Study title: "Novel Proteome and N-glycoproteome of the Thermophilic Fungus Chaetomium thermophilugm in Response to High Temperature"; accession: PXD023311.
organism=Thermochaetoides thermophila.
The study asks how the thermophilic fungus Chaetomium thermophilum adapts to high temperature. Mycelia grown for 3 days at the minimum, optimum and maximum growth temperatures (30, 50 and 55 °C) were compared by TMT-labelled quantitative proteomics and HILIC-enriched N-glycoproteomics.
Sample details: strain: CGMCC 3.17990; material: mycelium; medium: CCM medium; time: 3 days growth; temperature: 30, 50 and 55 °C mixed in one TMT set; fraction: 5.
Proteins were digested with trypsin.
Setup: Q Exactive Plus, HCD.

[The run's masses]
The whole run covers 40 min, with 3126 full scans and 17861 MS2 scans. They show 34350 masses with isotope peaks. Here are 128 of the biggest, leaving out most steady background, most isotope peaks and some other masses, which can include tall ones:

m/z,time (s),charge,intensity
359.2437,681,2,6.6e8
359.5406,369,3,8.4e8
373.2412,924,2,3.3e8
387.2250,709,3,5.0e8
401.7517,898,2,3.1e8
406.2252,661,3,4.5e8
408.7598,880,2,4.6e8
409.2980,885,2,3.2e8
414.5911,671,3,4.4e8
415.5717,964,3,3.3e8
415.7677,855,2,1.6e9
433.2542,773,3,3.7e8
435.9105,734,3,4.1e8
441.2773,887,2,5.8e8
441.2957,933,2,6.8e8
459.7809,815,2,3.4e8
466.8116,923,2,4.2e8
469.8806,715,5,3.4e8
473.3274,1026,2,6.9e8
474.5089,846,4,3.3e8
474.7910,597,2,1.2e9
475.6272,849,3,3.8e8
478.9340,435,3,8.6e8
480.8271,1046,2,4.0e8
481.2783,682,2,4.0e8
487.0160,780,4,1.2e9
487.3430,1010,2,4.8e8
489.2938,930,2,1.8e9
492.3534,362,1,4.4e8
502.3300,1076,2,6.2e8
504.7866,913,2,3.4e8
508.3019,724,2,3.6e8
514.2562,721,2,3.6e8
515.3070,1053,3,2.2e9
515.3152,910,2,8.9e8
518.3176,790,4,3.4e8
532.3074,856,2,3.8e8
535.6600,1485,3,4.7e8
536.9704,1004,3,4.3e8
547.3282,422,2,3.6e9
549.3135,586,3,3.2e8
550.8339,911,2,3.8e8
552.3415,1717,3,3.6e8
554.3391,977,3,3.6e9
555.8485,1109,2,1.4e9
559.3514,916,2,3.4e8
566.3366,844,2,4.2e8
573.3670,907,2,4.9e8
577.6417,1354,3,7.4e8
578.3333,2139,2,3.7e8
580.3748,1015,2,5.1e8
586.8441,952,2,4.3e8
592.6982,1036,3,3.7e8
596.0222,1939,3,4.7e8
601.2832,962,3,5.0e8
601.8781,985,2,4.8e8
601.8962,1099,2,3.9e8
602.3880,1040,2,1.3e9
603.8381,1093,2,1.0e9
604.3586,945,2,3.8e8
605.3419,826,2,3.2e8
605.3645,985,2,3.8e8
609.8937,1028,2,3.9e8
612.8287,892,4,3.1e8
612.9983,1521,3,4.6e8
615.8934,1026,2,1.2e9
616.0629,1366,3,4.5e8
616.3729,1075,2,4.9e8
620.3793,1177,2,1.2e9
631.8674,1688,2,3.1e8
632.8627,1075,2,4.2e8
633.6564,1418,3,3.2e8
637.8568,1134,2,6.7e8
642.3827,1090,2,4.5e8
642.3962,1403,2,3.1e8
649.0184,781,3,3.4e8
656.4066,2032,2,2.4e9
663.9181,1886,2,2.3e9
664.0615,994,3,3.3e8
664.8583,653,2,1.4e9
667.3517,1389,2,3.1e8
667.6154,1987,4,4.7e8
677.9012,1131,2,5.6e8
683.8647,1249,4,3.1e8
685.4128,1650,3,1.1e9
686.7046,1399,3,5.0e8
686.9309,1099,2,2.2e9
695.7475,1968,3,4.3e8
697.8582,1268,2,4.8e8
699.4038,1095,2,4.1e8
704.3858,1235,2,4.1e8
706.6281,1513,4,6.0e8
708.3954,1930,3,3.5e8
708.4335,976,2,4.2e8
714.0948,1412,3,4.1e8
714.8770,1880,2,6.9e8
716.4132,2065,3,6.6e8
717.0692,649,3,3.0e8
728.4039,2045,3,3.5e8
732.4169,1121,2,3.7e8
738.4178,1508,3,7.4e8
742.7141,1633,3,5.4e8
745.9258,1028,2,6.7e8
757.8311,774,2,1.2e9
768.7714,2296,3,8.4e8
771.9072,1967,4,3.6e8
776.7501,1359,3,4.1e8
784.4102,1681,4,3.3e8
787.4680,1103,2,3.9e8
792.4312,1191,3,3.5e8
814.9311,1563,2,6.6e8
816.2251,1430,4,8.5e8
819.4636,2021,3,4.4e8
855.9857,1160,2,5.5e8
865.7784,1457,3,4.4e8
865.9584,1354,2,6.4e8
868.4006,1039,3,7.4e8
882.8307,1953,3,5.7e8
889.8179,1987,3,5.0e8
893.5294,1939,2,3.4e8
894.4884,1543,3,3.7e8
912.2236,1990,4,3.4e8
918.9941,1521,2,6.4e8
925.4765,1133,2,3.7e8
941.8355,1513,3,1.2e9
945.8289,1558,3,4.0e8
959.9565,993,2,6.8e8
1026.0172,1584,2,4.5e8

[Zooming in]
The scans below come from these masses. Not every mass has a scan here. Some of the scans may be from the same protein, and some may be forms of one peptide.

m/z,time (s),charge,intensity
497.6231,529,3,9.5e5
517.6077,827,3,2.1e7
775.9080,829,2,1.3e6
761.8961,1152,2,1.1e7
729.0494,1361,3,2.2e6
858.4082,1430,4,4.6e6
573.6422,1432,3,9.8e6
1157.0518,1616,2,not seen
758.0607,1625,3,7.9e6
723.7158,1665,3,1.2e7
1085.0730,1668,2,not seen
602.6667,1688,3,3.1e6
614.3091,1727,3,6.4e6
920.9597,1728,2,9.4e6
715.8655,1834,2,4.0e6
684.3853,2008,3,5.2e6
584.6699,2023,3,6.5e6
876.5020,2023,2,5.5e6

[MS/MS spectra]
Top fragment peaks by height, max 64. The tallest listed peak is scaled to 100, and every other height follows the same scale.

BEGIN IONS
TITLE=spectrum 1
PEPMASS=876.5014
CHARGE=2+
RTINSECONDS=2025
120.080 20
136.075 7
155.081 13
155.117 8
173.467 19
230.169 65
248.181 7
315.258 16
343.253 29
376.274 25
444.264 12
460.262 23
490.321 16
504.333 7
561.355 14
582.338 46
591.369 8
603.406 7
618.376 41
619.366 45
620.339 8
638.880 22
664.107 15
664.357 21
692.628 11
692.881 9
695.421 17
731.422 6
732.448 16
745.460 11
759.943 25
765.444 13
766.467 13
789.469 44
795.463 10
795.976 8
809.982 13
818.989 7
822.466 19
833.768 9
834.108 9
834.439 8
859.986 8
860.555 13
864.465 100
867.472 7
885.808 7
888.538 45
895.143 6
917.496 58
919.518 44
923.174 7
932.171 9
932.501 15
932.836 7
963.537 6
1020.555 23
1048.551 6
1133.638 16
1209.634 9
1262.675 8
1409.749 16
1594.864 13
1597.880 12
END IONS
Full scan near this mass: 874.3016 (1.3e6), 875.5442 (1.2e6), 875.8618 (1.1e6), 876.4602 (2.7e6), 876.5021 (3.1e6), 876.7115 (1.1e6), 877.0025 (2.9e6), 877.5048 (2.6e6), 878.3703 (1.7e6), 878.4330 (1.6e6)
Peak assignments: 620.339 y3, 864.465 y5, 963.537 y6, 1020.555 y7, 1133.638 y8, 1262.675 y9, 1409.749 y10, 343.253 b1, 490.321 b2, 619.366 b3, 732.448 b4, 789.469 b5, 888.538 b6, 745.460 b9^2, 809.982 b10^2, 315.258 a1, 591.369 a3, 120.080 immonium F, 230.169 cleaved tag
Call: [TMT6plex]-LFELGVPFK[TMT6plex]ED - firm, 99%
From: Peroxidase (CTHT_0054130, G0SBM7, Chaetomium thermophilum)

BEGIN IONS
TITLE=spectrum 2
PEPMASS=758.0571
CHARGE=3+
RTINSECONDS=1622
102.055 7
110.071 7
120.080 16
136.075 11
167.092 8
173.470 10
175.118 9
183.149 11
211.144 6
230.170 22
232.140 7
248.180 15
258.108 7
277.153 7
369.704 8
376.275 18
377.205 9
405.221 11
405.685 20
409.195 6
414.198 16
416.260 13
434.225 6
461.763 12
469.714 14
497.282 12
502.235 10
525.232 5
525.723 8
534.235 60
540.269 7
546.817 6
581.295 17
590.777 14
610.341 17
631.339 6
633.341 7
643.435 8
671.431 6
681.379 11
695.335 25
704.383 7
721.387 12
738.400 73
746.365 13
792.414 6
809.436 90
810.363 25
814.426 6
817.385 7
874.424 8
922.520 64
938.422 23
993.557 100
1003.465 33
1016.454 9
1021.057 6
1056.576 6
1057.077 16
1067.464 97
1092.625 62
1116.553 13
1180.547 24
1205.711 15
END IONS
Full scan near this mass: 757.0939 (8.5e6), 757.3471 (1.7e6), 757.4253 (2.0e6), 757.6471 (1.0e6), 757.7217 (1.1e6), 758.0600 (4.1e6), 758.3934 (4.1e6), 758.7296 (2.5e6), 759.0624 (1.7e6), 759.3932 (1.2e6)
Peak assignments: 175.118 y1, 232.140 y2, 416.260 y4, 610.341 y5, 681.379 y6, 738.400 y7, 369.704 y7^2, 809.436 y8, 405.221 y8^2, 922.520 y9, 461.763 y9^2, 993.557 y10, 497.282 y10^2, 1092.625 y11, 546.817 y11^2, 1205.711 y12, 377.205 b1, 434.225 b2, 581.295 b3, 695.335 b4, 810.363 b5, 938.422 b6, 1067.464 b7, 1180.547 b8, 792.414 y8-17, 631.339 b4-64, 746.365 b5-64, 874.424 b6-64, 1003.465 b7-64, 1116.553 b8-64, 258.108 QE internal, 102.055 immonium E, 110.071 immonium H, 120.080 immonium F, 230.170 cleaved tag
Call: [TMT6plex]-M[Oxidation]GFNDQEIVALAGAH[Carbamidomethyl]ALGR - good, 90%
From: Peroxidase (CTHT_0054130, G0SBM7, Chaetomium thermophilum)

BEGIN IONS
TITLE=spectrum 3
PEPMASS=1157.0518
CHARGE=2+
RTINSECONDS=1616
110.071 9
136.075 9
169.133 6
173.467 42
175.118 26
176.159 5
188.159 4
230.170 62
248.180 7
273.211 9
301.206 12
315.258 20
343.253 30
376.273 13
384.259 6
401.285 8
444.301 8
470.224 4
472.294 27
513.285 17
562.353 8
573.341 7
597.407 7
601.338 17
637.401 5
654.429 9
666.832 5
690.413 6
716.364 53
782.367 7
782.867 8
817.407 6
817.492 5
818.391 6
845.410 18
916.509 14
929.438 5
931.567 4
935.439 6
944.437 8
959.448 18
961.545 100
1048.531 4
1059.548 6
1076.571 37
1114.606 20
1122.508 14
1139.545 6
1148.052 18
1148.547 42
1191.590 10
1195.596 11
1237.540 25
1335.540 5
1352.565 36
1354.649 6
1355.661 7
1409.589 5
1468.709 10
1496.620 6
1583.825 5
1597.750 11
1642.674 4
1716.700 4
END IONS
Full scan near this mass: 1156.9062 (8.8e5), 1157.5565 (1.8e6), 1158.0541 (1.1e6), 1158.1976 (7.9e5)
Peak assignments: 175.118 y1, 401.285 y3, 597.407 y5, 654.429 y6, 817.492 y7, 961.545 y9, 1076.571 y10, 1191.590 y11, 1354.649 y12, 1468.709 y13, 1597.750 y14, 343.253 b1, 472.294 b2, 601.338 b3, 716.364 b4, 845.410 b5, 959.448 b6, 1122.508 b7, 1237.540 b8, 1352.565 b9, 1409.589 b10, 1496.620 b11, 1716.700 b13, 384.259 y3-17, 637.401 y6-17, 1059.548 y10-17, 1335.540 b9-17, 315.258 a1, 444.301 a2, 573.341 a3, 817.407 a5, 1148.052 p-18^2, 1148.547 p-17^2, 136.075 immonium Y, 230.170 cleaved tag, 1355.661 y12 13C
Call: [TMT6plex]-LEEDENYDDGSYGPVLLR - firm, 99%
From: Peroxidase (CTHT_0054130, G0SBM7, Chaetomium thermophilum)

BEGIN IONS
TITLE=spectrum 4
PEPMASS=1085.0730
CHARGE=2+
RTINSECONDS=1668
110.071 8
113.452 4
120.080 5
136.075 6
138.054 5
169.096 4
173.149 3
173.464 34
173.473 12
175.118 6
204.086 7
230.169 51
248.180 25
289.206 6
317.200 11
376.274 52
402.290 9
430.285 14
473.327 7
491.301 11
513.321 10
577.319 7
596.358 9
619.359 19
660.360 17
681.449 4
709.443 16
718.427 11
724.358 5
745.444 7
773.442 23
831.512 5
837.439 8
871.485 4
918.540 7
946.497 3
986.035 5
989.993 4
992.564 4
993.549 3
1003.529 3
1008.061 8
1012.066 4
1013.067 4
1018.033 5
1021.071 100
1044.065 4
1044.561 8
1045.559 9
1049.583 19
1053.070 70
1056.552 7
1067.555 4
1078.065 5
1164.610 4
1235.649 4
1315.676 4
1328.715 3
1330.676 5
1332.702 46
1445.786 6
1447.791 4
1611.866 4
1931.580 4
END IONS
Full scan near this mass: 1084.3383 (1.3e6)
Peak assignments: 376.274 y1, 491.301 y2, 619.359 y3, 718.427 y4, 831.512 y5, 918.540 y6, 1049.583 y7, 1164.610 y8, 1235.649 y9, 1332.702 y10, 1445.786 y11, 317.200 b1, 430.285 b2, 577.319 b3, 724.358 b4, 837.439 b5, 1315.676 y10-17, 513.321 b3-64, 660.360 b4-64, 773.442 b5-64, 1056.552 b8-64, 289.206 a1, 402.290 a2, 1053.070 p-64^2, 230.169 cleaved tag
Call: [TMT6plex]-SLM[Oxidation]M[Oxidation]LPADMSLVQDK[TMT6plex] - firm, 99%
From: Peroxidase (CTHT_0054130, G0SBM7, Chaetomium thermophilum)

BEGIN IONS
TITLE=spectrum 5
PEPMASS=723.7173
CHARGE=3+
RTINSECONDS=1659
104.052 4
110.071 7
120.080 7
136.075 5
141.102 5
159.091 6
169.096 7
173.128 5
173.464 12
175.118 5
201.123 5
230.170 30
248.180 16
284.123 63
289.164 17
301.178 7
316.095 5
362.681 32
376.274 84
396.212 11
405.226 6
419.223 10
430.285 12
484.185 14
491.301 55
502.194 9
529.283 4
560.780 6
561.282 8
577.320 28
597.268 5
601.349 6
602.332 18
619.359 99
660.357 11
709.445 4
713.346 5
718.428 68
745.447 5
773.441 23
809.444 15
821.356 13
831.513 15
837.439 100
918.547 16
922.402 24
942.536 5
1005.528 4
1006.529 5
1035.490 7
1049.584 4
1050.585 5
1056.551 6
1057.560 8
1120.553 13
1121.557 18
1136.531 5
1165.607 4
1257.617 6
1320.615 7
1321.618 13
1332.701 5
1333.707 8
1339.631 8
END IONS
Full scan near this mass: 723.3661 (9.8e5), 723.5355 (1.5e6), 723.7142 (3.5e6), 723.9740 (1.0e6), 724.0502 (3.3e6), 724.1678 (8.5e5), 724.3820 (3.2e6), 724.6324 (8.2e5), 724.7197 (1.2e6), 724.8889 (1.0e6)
The same neutral mass as scan 4, at another charge and at about the same time. Recurring here: that scan's y1, y2, y3, y4, y5, y6, y7 and y10.
Peak assignments: 376.274 y1, 491.301 y2, 619.359 y3, 718.428 y4, 831.513 y5, 918.547 y6, 1049.584 y7, 1332.701 y10, 430.285 b2, 577.320 b3, 837.439 b5, 1005.528 b7, 1120.553 b8, 601.349 y3-18, 602.332 y3-17, 301.178 y3-18^2, 660.357 b4-64, 773.441 b5-64, 1056.551 b8-64, 1320.615 b10-18, 809.444 a5, 141.102 PA-28 internal, 169.096 PA internal, 173.128 SL-28 internal, 201.123 SL internal, 284.123 PAD internal, 502.194 PADMS internal, 104.052 immonium M, 230.170 cleaved tag, 1006.529 b7 13C, 1050.585 y7 13C, 1057.560 b8-64 13C, 1121.557 b8 13C
Call: [TMT6plex]-SLM[Oxidation]M[Oxidation]LPADMSLVQDK[TMT6plex] - firm, 99%
From: Peroxidase (CTHT_0054130, G0SBM7, Chaetomium thermophilum)

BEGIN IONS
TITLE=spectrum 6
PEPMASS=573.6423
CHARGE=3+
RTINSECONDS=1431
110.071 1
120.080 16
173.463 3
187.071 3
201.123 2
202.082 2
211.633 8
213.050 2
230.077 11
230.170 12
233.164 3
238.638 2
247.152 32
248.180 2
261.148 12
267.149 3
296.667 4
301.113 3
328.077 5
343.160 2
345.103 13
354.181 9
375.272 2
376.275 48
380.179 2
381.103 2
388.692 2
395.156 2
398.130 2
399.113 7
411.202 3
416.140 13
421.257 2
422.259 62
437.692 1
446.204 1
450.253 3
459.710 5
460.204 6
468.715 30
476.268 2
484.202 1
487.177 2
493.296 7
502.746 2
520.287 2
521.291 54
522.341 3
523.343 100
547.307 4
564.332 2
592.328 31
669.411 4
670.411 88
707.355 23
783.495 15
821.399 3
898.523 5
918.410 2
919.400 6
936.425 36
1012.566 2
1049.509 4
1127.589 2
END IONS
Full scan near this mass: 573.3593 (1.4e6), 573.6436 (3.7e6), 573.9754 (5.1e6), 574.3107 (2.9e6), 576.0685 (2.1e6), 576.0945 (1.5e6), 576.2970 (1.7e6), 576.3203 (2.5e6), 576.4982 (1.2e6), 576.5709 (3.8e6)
Peak assignments: none
Call: not identified

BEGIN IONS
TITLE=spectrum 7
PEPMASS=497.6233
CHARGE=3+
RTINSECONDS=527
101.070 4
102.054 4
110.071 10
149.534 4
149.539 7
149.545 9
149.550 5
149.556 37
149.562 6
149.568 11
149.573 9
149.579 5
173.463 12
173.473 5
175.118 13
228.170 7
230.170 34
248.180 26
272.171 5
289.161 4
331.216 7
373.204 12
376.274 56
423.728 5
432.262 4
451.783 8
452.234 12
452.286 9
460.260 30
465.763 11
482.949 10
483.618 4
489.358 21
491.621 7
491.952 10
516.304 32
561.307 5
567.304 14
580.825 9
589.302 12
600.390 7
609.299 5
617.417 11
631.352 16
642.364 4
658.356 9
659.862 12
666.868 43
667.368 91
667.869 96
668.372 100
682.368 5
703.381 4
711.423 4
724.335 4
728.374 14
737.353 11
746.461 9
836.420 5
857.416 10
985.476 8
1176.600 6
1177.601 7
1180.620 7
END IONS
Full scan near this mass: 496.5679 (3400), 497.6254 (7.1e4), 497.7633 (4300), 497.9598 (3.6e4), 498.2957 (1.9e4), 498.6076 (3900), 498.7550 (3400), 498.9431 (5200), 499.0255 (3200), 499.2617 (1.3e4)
Peak assignments: 376.274 y1, 489.358 y2, 617.417 y3, 746.461 y4, 451.783 y5^2, 516.304 y6^2, 580.825 y7^2, 331.216 b1, 460.260 b2, 589.302 b3, 373.204 b4^2, 600.390 y3-17, 728.374 b4-17, 857.416 b5-17, 985.476 b6-17, 432.262 a2, 561.307 a3, 491.621 p-18^3, 101.070 immonium Q, 102.054 immonium E, 230.170 cleaved tag, 452.286 y5^2 13C, 491.952 p-18^3 13C
Call: [TMT6plex]-TEEREQIK[TMT6plex] - firm, 99%
From: Keratin, type II cytoskeletal 5 (KRT5, P13647, Homo sapiens) (or a close relative), a common contaminant

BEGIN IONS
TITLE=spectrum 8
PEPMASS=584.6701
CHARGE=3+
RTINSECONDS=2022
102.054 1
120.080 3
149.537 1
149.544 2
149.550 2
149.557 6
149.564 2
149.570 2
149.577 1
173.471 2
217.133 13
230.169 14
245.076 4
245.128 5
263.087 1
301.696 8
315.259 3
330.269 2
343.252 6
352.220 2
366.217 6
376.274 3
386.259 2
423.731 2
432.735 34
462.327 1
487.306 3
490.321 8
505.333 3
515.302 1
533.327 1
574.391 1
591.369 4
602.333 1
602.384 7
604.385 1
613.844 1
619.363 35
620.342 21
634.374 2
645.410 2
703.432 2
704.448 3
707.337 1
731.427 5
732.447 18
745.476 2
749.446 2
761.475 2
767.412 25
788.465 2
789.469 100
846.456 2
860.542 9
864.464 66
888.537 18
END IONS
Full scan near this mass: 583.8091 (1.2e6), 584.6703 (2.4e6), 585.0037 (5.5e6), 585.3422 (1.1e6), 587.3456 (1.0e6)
Same neutral mass as scan 1, at another charge and at about the same time. The peaks in common include scan 1's b1, b2, b3, b4, b5, b6, y3 and y5.
Peak assignments: 263.087 y2, 620.342 y3, 767.412 y4, 864.464 y5, 432.735 y5^2, 343.252 b1, 490.321 b2, 619.363 b3, 732.447 b4, 789.469 b5, 888.537 b6, 245.076 y2-18, 602.333 y3-18, 846.456 y5-18, 423.731 y5-18^2, 315.259 a1, 462.327 a2, 591.369 a3, 704.448 a4, 761.475 a5, 860.542 a6, 217.133 PF-28 internal, 245.128 PF internal, 487.306 K[TMT6plex]E internal, 505.333 FK[TMT6plex] internal, 602.384 PFK[TMT6plex] internal, 634.374 FK[TMT6plex]E internal, 731.427 PFK[TMT6plex]E internal, 102.054 immonium E, 120.080 immonium F, 230.169 cleaved tag
Call: [TMT6plex]-LFELGVPFK[TMT6plex]ED - firm, 99%
From: Peroxidase (CTHT_0054130, G0SBM7, Chaetomium thermophilum)

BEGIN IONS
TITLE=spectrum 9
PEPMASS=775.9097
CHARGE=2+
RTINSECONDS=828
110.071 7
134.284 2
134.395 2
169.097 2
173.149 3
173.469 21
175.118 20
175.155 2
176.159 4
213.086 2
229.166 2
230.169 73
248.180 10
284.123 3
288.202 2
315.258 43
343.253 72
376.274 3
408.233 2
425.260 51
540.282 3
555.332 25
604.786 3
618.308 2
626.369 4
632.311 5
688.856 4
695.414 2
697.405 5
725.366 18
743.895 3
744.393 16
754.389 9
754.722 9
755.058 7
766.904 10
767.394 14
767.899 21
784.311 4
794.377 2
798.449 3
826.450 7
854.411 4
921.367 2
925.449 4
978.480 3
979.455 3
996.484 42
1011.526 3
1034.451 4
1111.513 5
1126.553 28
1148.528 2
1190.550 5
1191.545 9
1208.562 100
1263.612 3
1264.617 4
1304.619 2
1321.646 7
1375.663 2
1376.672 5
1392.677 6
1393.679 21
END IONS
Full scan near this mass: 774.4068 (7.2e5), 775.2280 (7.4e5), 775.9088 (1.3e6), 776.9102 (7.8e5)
Peak assignments: 175.118 y1, 288.202 y2, 425.260 y3, 540.282 y4, 725.366 y6, 854.411 y7, 925.449 y8, 996.484 y9, 1111.513 y10, 1208.562 y11, 604.786 y11^2, 343.253 b1, 555.332 b3, 626.369 b4, 697.405 b5, 826.450 b6, 1011.526 b8, 1126.553 b9, 1263.612 b10, 632.311 b10^2, 688.856 b11^2, 408.233 y3-17, 978.480 y9-18, 979.455 y9-17, 1190.550 y11-18, 1191.545 y11-17, 315.258 a1, 798.449 a6, 766.904 p-18^2, 767.394 p-17^2, 213.086 PD internal, 284.123 PDA internal, 110.071 immonium H, 230.169 cleaved tag, 767.899 p-17^2 13C, 1264.617 b10 13C
Call: [TMT6plex]-LPDAAQ[Deamidated]GQDHLR - firm, 99%
From: Peroxidase (CTHT_0054130, G0SBM7, Chaetomium thermophilum)

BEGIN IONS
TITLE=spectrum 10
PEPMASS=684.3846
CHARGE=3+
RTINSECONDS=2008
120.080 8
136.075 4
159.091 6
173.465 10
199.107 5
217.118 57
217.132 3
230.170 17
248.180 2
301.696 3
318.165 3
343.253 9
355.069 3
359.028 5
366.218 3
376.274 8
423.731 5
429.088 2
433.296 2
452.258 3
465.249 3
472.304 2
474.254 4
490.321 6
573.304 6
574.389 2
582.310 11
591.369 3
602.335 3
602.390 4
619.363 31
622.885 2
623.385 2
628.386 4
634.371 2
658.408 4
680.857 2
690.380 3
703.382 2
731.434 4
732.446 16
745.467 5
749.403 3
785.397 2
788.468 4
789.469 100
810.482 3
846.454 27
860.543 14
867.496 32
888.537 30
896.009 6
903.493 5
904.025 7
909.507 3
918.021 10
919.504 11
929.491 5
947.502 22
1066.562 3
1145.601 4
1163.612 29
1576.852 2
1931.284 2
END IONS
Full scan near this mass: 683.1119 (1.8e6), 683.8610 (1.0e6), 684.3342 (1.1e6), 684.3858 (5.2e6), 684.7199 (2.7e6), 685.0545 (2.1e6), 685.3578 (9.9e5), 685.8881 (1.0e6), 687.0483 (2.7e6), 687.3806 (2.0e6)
Against scan 8, the neutral mass is about 299.14 Da heavier. Shared peaks include that scan's b1, b2, b3, b4, b5 and b6. Moved by the same mass, divided by the ion's charge: that scan's y4 to 1066.562 (y7 here), y5 to 1163.612 (y8 here), y5^2 to 582.310 (y8^2 here).
Peak assignments: 217.118 y2, 318.165 y3, 1066.562 y7, 1163.612 y8, 582.310 y8^2, 343.253 b1, 490.321 b2, 619.363 b3, 732.446 b4, 789.469 b5, 888.537 b6, 745.467 b9^2, 867.496 b11^2, 918.021 b12^2, 199.107 y2-18, 1145.601 y8-18, 573.304 y8-18^2, 909.507 b12-17^2, 591.369 a3, 860.543 a6, 602.335 K[TMT6plex]ED internal, 634.371 FK[TMT6plex]E internal, 703.382 K[TMT6plex]EDT internal, 749.403 FK[TMT6plex]ED internal, 846.454 PFK[TMT6plex]ED internal, 947.502 PFK[TMT6plex]EDT internal, 120.080 immonium F, 230.170 cleaved tag
Call: [TMT6plex]-LFELGVPFK[TMT6plex]EDTPT - firm, 99%
From: Peroxidase (CTHT_0054130, G0SBM7, Chaetomium thermophilum)

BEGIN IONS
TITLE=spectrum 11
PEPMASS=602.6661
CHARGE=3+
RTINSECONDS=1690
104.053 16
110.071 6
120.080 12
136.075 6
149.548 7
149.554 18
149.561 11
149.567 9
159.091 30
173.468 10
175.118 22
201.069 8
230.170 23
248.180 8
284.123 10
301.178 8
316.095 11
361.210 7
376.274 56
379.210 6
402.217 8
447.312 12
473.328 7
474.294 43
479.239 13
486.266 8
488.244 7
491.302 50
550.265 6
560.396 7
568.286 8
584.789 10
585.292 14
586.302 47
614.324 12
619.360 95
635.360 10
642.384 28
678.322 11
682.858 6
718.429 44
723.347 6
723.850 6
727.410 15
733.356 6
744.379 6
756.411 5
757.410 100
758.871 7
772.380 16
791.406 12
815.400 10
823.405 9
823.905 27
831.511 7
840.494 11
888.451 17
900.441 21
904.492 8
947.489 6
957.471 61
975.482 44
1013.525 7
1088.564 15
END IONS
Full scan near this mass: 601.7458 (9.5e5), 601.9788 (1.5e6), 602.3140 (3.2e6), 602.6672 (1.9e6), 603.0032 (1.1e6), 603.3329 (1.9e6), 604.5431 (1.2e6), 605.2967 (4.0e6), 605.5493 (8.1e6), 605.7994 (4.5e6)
Relative to scan 5, this peptide measures about 363.15 Da lighter. Recurring here: that scan's y1, y2, y3, y4 and y5. Moved by the same mass: scan 5's b5 to 474.294 (b2 here), b7 to 642.384 (b4 here), b8 to 757.410 (b5 here).
Peak assignments: 376.274 y1, 491.302 y2, 619.360 y3, 718.429 y4, 831.511 y5, 361.210 b1, 474.294 b2, 642.384 b4, 757.410 b5, 888.451 b6, 975.482 b7, 1088.564 b8, 301.178 y3-18^2, 957.471 b7-18, 947.489 a7, 284.123 PAD internal, 104.053 immonium M, 230.170 cleaved tag
Call: [TMT6plex]-MLPADMSLVQDK[TMT6plex] - firm, 99%
From: Peroxidase (CTHT_0054130, G0SBM7, Chaetomium thermophilum)

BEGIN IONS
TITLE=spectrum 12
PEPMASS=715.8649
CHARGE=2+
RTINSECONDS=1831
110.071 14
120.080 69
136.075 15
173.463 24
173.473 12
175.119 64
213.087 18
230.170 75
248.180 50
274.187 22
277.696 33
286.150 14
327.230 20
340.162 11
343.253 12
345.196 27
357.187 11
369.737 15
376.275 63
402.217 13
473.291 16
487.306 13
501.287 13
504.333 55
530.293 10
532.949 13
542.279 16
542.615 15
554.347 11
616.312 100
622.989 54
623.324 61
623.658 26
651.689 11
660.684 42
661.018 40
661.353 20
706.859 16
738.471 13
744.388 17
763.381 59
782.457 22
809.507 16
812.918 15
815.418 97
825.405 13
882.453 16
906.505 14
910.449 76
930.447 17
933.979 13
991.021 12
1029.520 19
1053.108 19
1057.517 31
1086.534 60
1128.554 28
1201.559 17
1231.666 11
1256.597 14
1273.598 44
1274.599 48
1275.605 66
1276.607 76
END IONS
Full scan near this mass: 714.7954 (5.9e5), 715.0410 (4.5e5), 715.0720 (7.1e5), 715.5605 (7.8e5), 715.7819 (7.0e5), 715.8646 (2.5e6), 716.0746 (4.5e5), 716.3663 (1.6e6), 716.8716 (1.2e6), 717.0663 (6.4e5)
Peak assignments: 175.119 y1, 815.418 y6, 930.447 y7, 1029.520 y8, 1086.534 y9, 345.196 b1, 402.217 b2, 501.287 b3, 616.312 b4, 763.381 b5, 910.449 b6, 1057.517 b7, 1128.554 b8, 286.150 y2-17, 357.187 y3-17, 473.291 a3, 882.453 a6, 706.859 p-18^2, 120.080 immonium F, 230.170 cleaved tag
Call: [TMT6plex]-DGVDFFFAQR - firm, 99%
From: 60S ribosomal export protein NMD3 (NMD3, G0S488, Chaetomium thermophilum)

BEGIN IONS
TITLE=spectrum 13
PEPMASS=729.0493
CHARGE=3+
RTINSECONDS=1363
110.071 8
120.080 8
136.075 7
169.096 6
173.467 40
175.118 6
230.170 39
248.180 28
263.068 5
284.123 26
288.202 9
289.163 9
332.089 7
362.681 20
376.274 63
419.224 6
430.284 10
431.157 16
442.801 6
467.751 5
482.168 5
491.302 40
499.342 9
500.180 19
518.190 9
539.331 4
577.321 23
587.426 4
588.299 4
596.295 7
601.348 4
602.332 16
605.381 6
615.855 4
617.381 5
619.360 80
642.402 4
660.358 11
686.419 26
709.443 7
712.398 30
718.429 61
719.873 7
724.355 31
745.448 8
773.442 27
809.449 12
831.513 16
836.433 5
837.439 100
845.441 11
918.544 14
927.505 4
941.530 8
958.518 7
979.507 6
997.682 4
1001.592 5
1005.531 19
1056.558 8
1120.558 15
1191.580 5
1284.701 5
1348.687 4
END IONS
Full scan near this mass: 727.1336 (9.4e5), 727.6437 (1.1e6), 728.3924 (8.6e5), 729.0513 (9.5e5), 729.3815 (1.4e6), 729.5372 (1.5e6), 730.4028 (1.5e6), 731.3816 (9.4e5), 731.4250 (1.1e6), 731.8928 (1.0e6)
Peak assignments: 376.274 y1, 491.302 y2, 619.360 y3, 718.429 y4, 831.513 y5, 918.544 y6, 1348.687 y10, 430.284 b2, 724.355 b4, 837.439 b5, 1005.531 b7, 1120.558 b8, 601.348 y3-18, 602.332 y3-17, 1284.701 y10-64, 809.449 a5, 169.096 PA internal, 263.068 DM[Oxidation] internal, 284.123 PAD internal, 431.157 PADM[Oxidation] internal, 518.190 PADM[Oxidation]S internal, 230.170 cleaved tag
Call: [TMT6plex]-SLMM[Dioxidation]LPADM[Oxidation]SLVQDK[TMT6plex] - tentative, 50%; [TMT6plex]-SLM[Dioxidation]MLPADM[Oxidation]SLVQDK[TMT6plex] - tentative, 40%
The peaks do not settle the modification site.
From: Peroxidase (CTHT_0054130, G0SBM7, Chaetomium thermophilum)

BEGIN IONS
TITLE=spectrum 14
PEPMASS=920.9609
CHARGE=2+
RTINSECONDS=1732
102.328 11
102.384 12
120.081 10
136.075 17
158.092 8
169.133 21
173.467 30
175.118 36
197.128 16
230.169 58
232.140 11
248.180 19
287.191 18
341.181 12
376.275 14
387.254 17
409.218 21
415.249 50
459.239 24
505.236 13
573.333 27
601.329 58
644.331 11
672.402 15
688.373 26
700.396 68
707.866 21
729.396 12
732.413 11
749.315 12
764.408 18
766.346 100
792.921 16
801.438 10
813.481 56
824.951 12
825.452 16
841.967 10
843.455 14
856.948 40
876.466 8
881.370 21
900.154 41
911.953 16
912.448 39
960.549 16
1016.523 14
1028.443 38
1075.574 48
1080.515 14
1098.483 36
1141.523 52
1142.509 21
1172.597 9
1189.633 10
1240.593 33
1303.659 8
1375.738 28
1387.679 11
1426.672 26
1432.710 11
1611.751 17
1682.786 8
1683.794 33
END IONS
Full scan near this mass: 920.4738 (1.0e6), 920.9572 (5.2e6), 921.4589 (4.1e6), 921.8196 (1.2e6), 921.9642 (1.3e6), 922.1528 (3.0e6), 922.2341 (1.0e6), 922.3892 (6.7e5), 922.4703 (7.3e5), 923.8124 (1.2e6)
Peak assignments: 175.118 y1, 409.218 y3, 766.346 y6, 881.370 y7, 1028.443 y8, 1141.523 y9, 1240.593 y10, 1426.672 y11, 287.191 b1, 415.249 b2, 601.329 b3, 700.396 b4, 813.481 b5, 960.549 b6, 1075.574 b7, 1303.659 b9, 1432.710 b10, 158.092 y1-17, 749.315 y6-17, 1172.597 b8-17, 387.254 a2, 573.333 a3, 672.402 a4, 911.953 p-18^2, 912.448 p-17^2, 120.081 immonium F, 136.075 immonium Y, 230.169 cleaved tag
Call: [TMT6plex]-GQWVLFDNNEYAR - firm, 99%
From: Beta-hexosaminidase (CTHT_0057690, G0SCL8, Chaetomium thermophilum)

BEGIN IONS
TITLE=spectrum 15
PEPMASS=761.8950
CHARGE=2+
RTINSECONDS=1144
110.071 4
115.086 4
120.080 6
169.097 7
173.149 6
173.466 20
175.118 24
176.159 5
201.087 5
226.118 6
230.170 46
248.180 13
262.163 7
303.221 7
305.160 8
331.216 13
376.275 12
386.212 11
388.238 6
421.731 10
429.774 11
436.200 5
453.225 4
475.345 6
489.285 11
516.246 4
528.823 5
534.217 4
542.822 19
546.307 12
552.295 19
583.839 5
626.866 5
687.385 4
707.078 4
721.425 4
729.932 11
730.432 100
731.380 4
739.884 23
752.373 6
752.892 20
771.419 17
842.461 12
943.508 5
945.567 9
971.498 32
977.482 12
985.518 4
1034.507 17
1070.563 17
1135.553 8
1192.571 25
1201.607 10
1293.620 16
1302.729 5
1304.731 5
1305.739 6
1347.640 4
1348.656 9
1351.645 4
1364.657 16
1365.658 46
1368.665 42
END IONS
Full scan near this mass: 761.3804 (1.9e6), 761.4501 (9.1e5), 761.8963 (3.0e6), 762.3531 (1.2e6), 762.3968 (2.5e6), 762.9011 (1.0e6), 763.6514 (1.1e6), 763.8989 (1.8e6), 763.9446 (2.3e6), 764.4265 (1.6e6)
Peak assignments: none
Call: no peptide assigned

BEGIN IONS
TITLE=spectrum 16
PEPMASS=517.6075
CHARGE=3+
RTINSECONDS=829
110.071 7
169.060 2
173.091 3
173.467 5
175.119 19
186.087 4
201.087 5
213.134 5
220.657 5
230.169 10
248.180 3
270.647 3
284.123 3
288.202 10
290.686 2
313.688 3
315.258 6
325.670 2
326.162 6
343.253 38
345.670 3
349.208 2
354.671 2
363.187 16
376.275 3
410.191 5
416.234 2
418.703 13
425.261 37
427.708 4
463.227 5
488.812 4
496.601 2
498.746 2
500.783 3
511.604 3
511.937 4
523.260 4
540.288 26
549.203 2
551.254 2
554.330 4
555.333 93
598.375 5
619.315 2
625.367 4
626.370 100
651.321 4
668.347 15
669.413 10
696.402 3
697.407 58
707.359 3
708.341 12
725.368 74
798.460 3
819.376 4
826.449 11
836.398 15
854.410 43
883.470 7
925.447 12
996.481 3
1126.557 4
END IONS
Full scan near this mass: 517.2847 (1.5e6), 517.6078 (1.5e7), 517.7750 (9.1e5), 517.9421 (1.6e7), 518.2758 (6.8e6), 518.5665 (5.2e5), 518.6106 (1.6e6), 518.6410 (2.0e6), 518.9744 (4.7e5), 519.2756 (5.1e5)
Same neutral mass as scan 9, in a different charge state and at about the same time. Recurring here: that scan's y1, y2, y3, y4, y6, y7, y8 and y9.
Peak assignments: 175.119 y1, 288.202 y2, 425.261 y3, 213.134 y3^2, 540.288 y4, 270.647 y4^2, 668.347 y5, 725.368 y6, 363.187 y6^2, 854.410 y7, 427.708 y7^2, 925.447 y8, 463.227 y8^2, 996.481 y9, 498.746 y9^2, 343.253 b1, 555.333 b3, 626.370 b4, 697.407 b5, 826.449 b6, 883.470 b7, 1126.557 b9, 523.260 y4-17, 651.321 y5-17, 325.670 y5-18^2, 326.162 y5-17^2, 707.359 y6-18, 708.341 y6-17, 354.671 y6-17^2, 836.398 y7-18, 418.703 y7-18^2, 315.258 a1, 598.375 a4, 669.413 a5, 511.604 p-18^3, 511.937 p-17^3, 173.091 AQ[Deamidated]-28 internal, 186.087 GQ internal, 201.087 AQ[Deamidated] internal, 284.123 PDA internal, 110.071 immonium H, 230.169 cleaved tag
Call: [TMT6plex]-LPDAAQ[Deamidated]GQDHLR - firm, 99%
From: Peroxidase (CTHT_0054130, G0SBM7, Chaetomium thermophilum)

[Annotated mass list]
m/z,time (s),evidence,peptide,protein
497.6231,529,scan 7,[TMT6plex]-TEEREQIK[TMT6plex],"KRT5 of Homo sapiens (or a close relative), a contaminant"
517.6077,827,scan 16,[TMT6plex]-LPDAAQ[Deamidated]GQDHLR,Peroxidase (G0SBM7)
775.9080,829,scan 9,[TMT6plex]-LPDAAQ[Deamidated]GQDHLR,Peroxidase (G0SBM7)
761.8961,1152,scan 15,no label,-
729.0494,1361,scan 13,[TMT6plex]-SLMM[Dioxidation]LPADM[Oxidation]SLVQDK[TMT6plex] (site uncertain),Peroxidase (G0SBM7)
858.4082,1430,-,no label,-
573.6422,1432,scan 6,no label,-
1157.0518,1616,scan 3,[TMT6plex]-LEEDENYDDGSYGPVLLR,Peroxidase (G0SBM7)
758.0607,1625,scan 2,[TMT6plex]-M[Oxidation]GFNDQEIVALAGAH[Carbamidomethyl]ALGR,Peroxidase (G0SBM7)
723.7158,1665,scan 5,[TMT6plex]-SLM[Oxidation]M[Oxidation]LPADMSLVQDK[TMT6plex],Peroxidase (G0SBM7)
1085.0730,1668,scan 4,[TMT6plex]-SLM[Oxidation]M[Oxidation]LPADMSLVQDK[TMT6plex],Peroxidase (G0SBM7)
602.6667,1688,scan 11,[TMT6plex]-MLPADMSLVQDK[TMT6plex],Peroxidase (G0SBM7)
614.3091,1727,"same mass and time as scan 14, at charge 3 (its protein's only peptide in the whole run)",[TMT6plex]-GQWVLFDNNEYAR,Beta-hexosaminidase (G0SCL8) (rests on one peptide)
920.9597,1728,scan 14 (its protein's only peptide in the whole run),[TMT6plex]-GQWVLFDNNEYAR,Beta-hexosaminidase (G0SCL8) (rests on one peptide)
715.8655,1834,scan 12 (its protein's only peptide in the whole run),[TMT6plex]-DGVDFFFAQR,NMD3 (rests on one peptide)
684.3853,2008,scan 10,[TMT6plex]-LFELGVPFK[TMT6plex]EDTPT,Peroxidase (G0SBM7)
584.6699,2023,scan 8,[TMT6plex]-LFELGVPFK[TMT6plex]ED,Peroxidase (G0SBM7)
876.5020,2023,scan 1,[TMT6plex]-LFELGVPFK[TMT6plex]ED,Peroxidase (G0SBM7)

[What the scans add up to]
- Scans 1, 2, 3, 4, 5, 8, 9, 10, 11, 13 and 16: 7 peptides of Peroxidase (CTHT_0054130, G0SBM7, Chaetomium thermophilum). These scans cover residues 95-112, 208-219, 225-243, 293-307 and 334-347 of its 355 residues.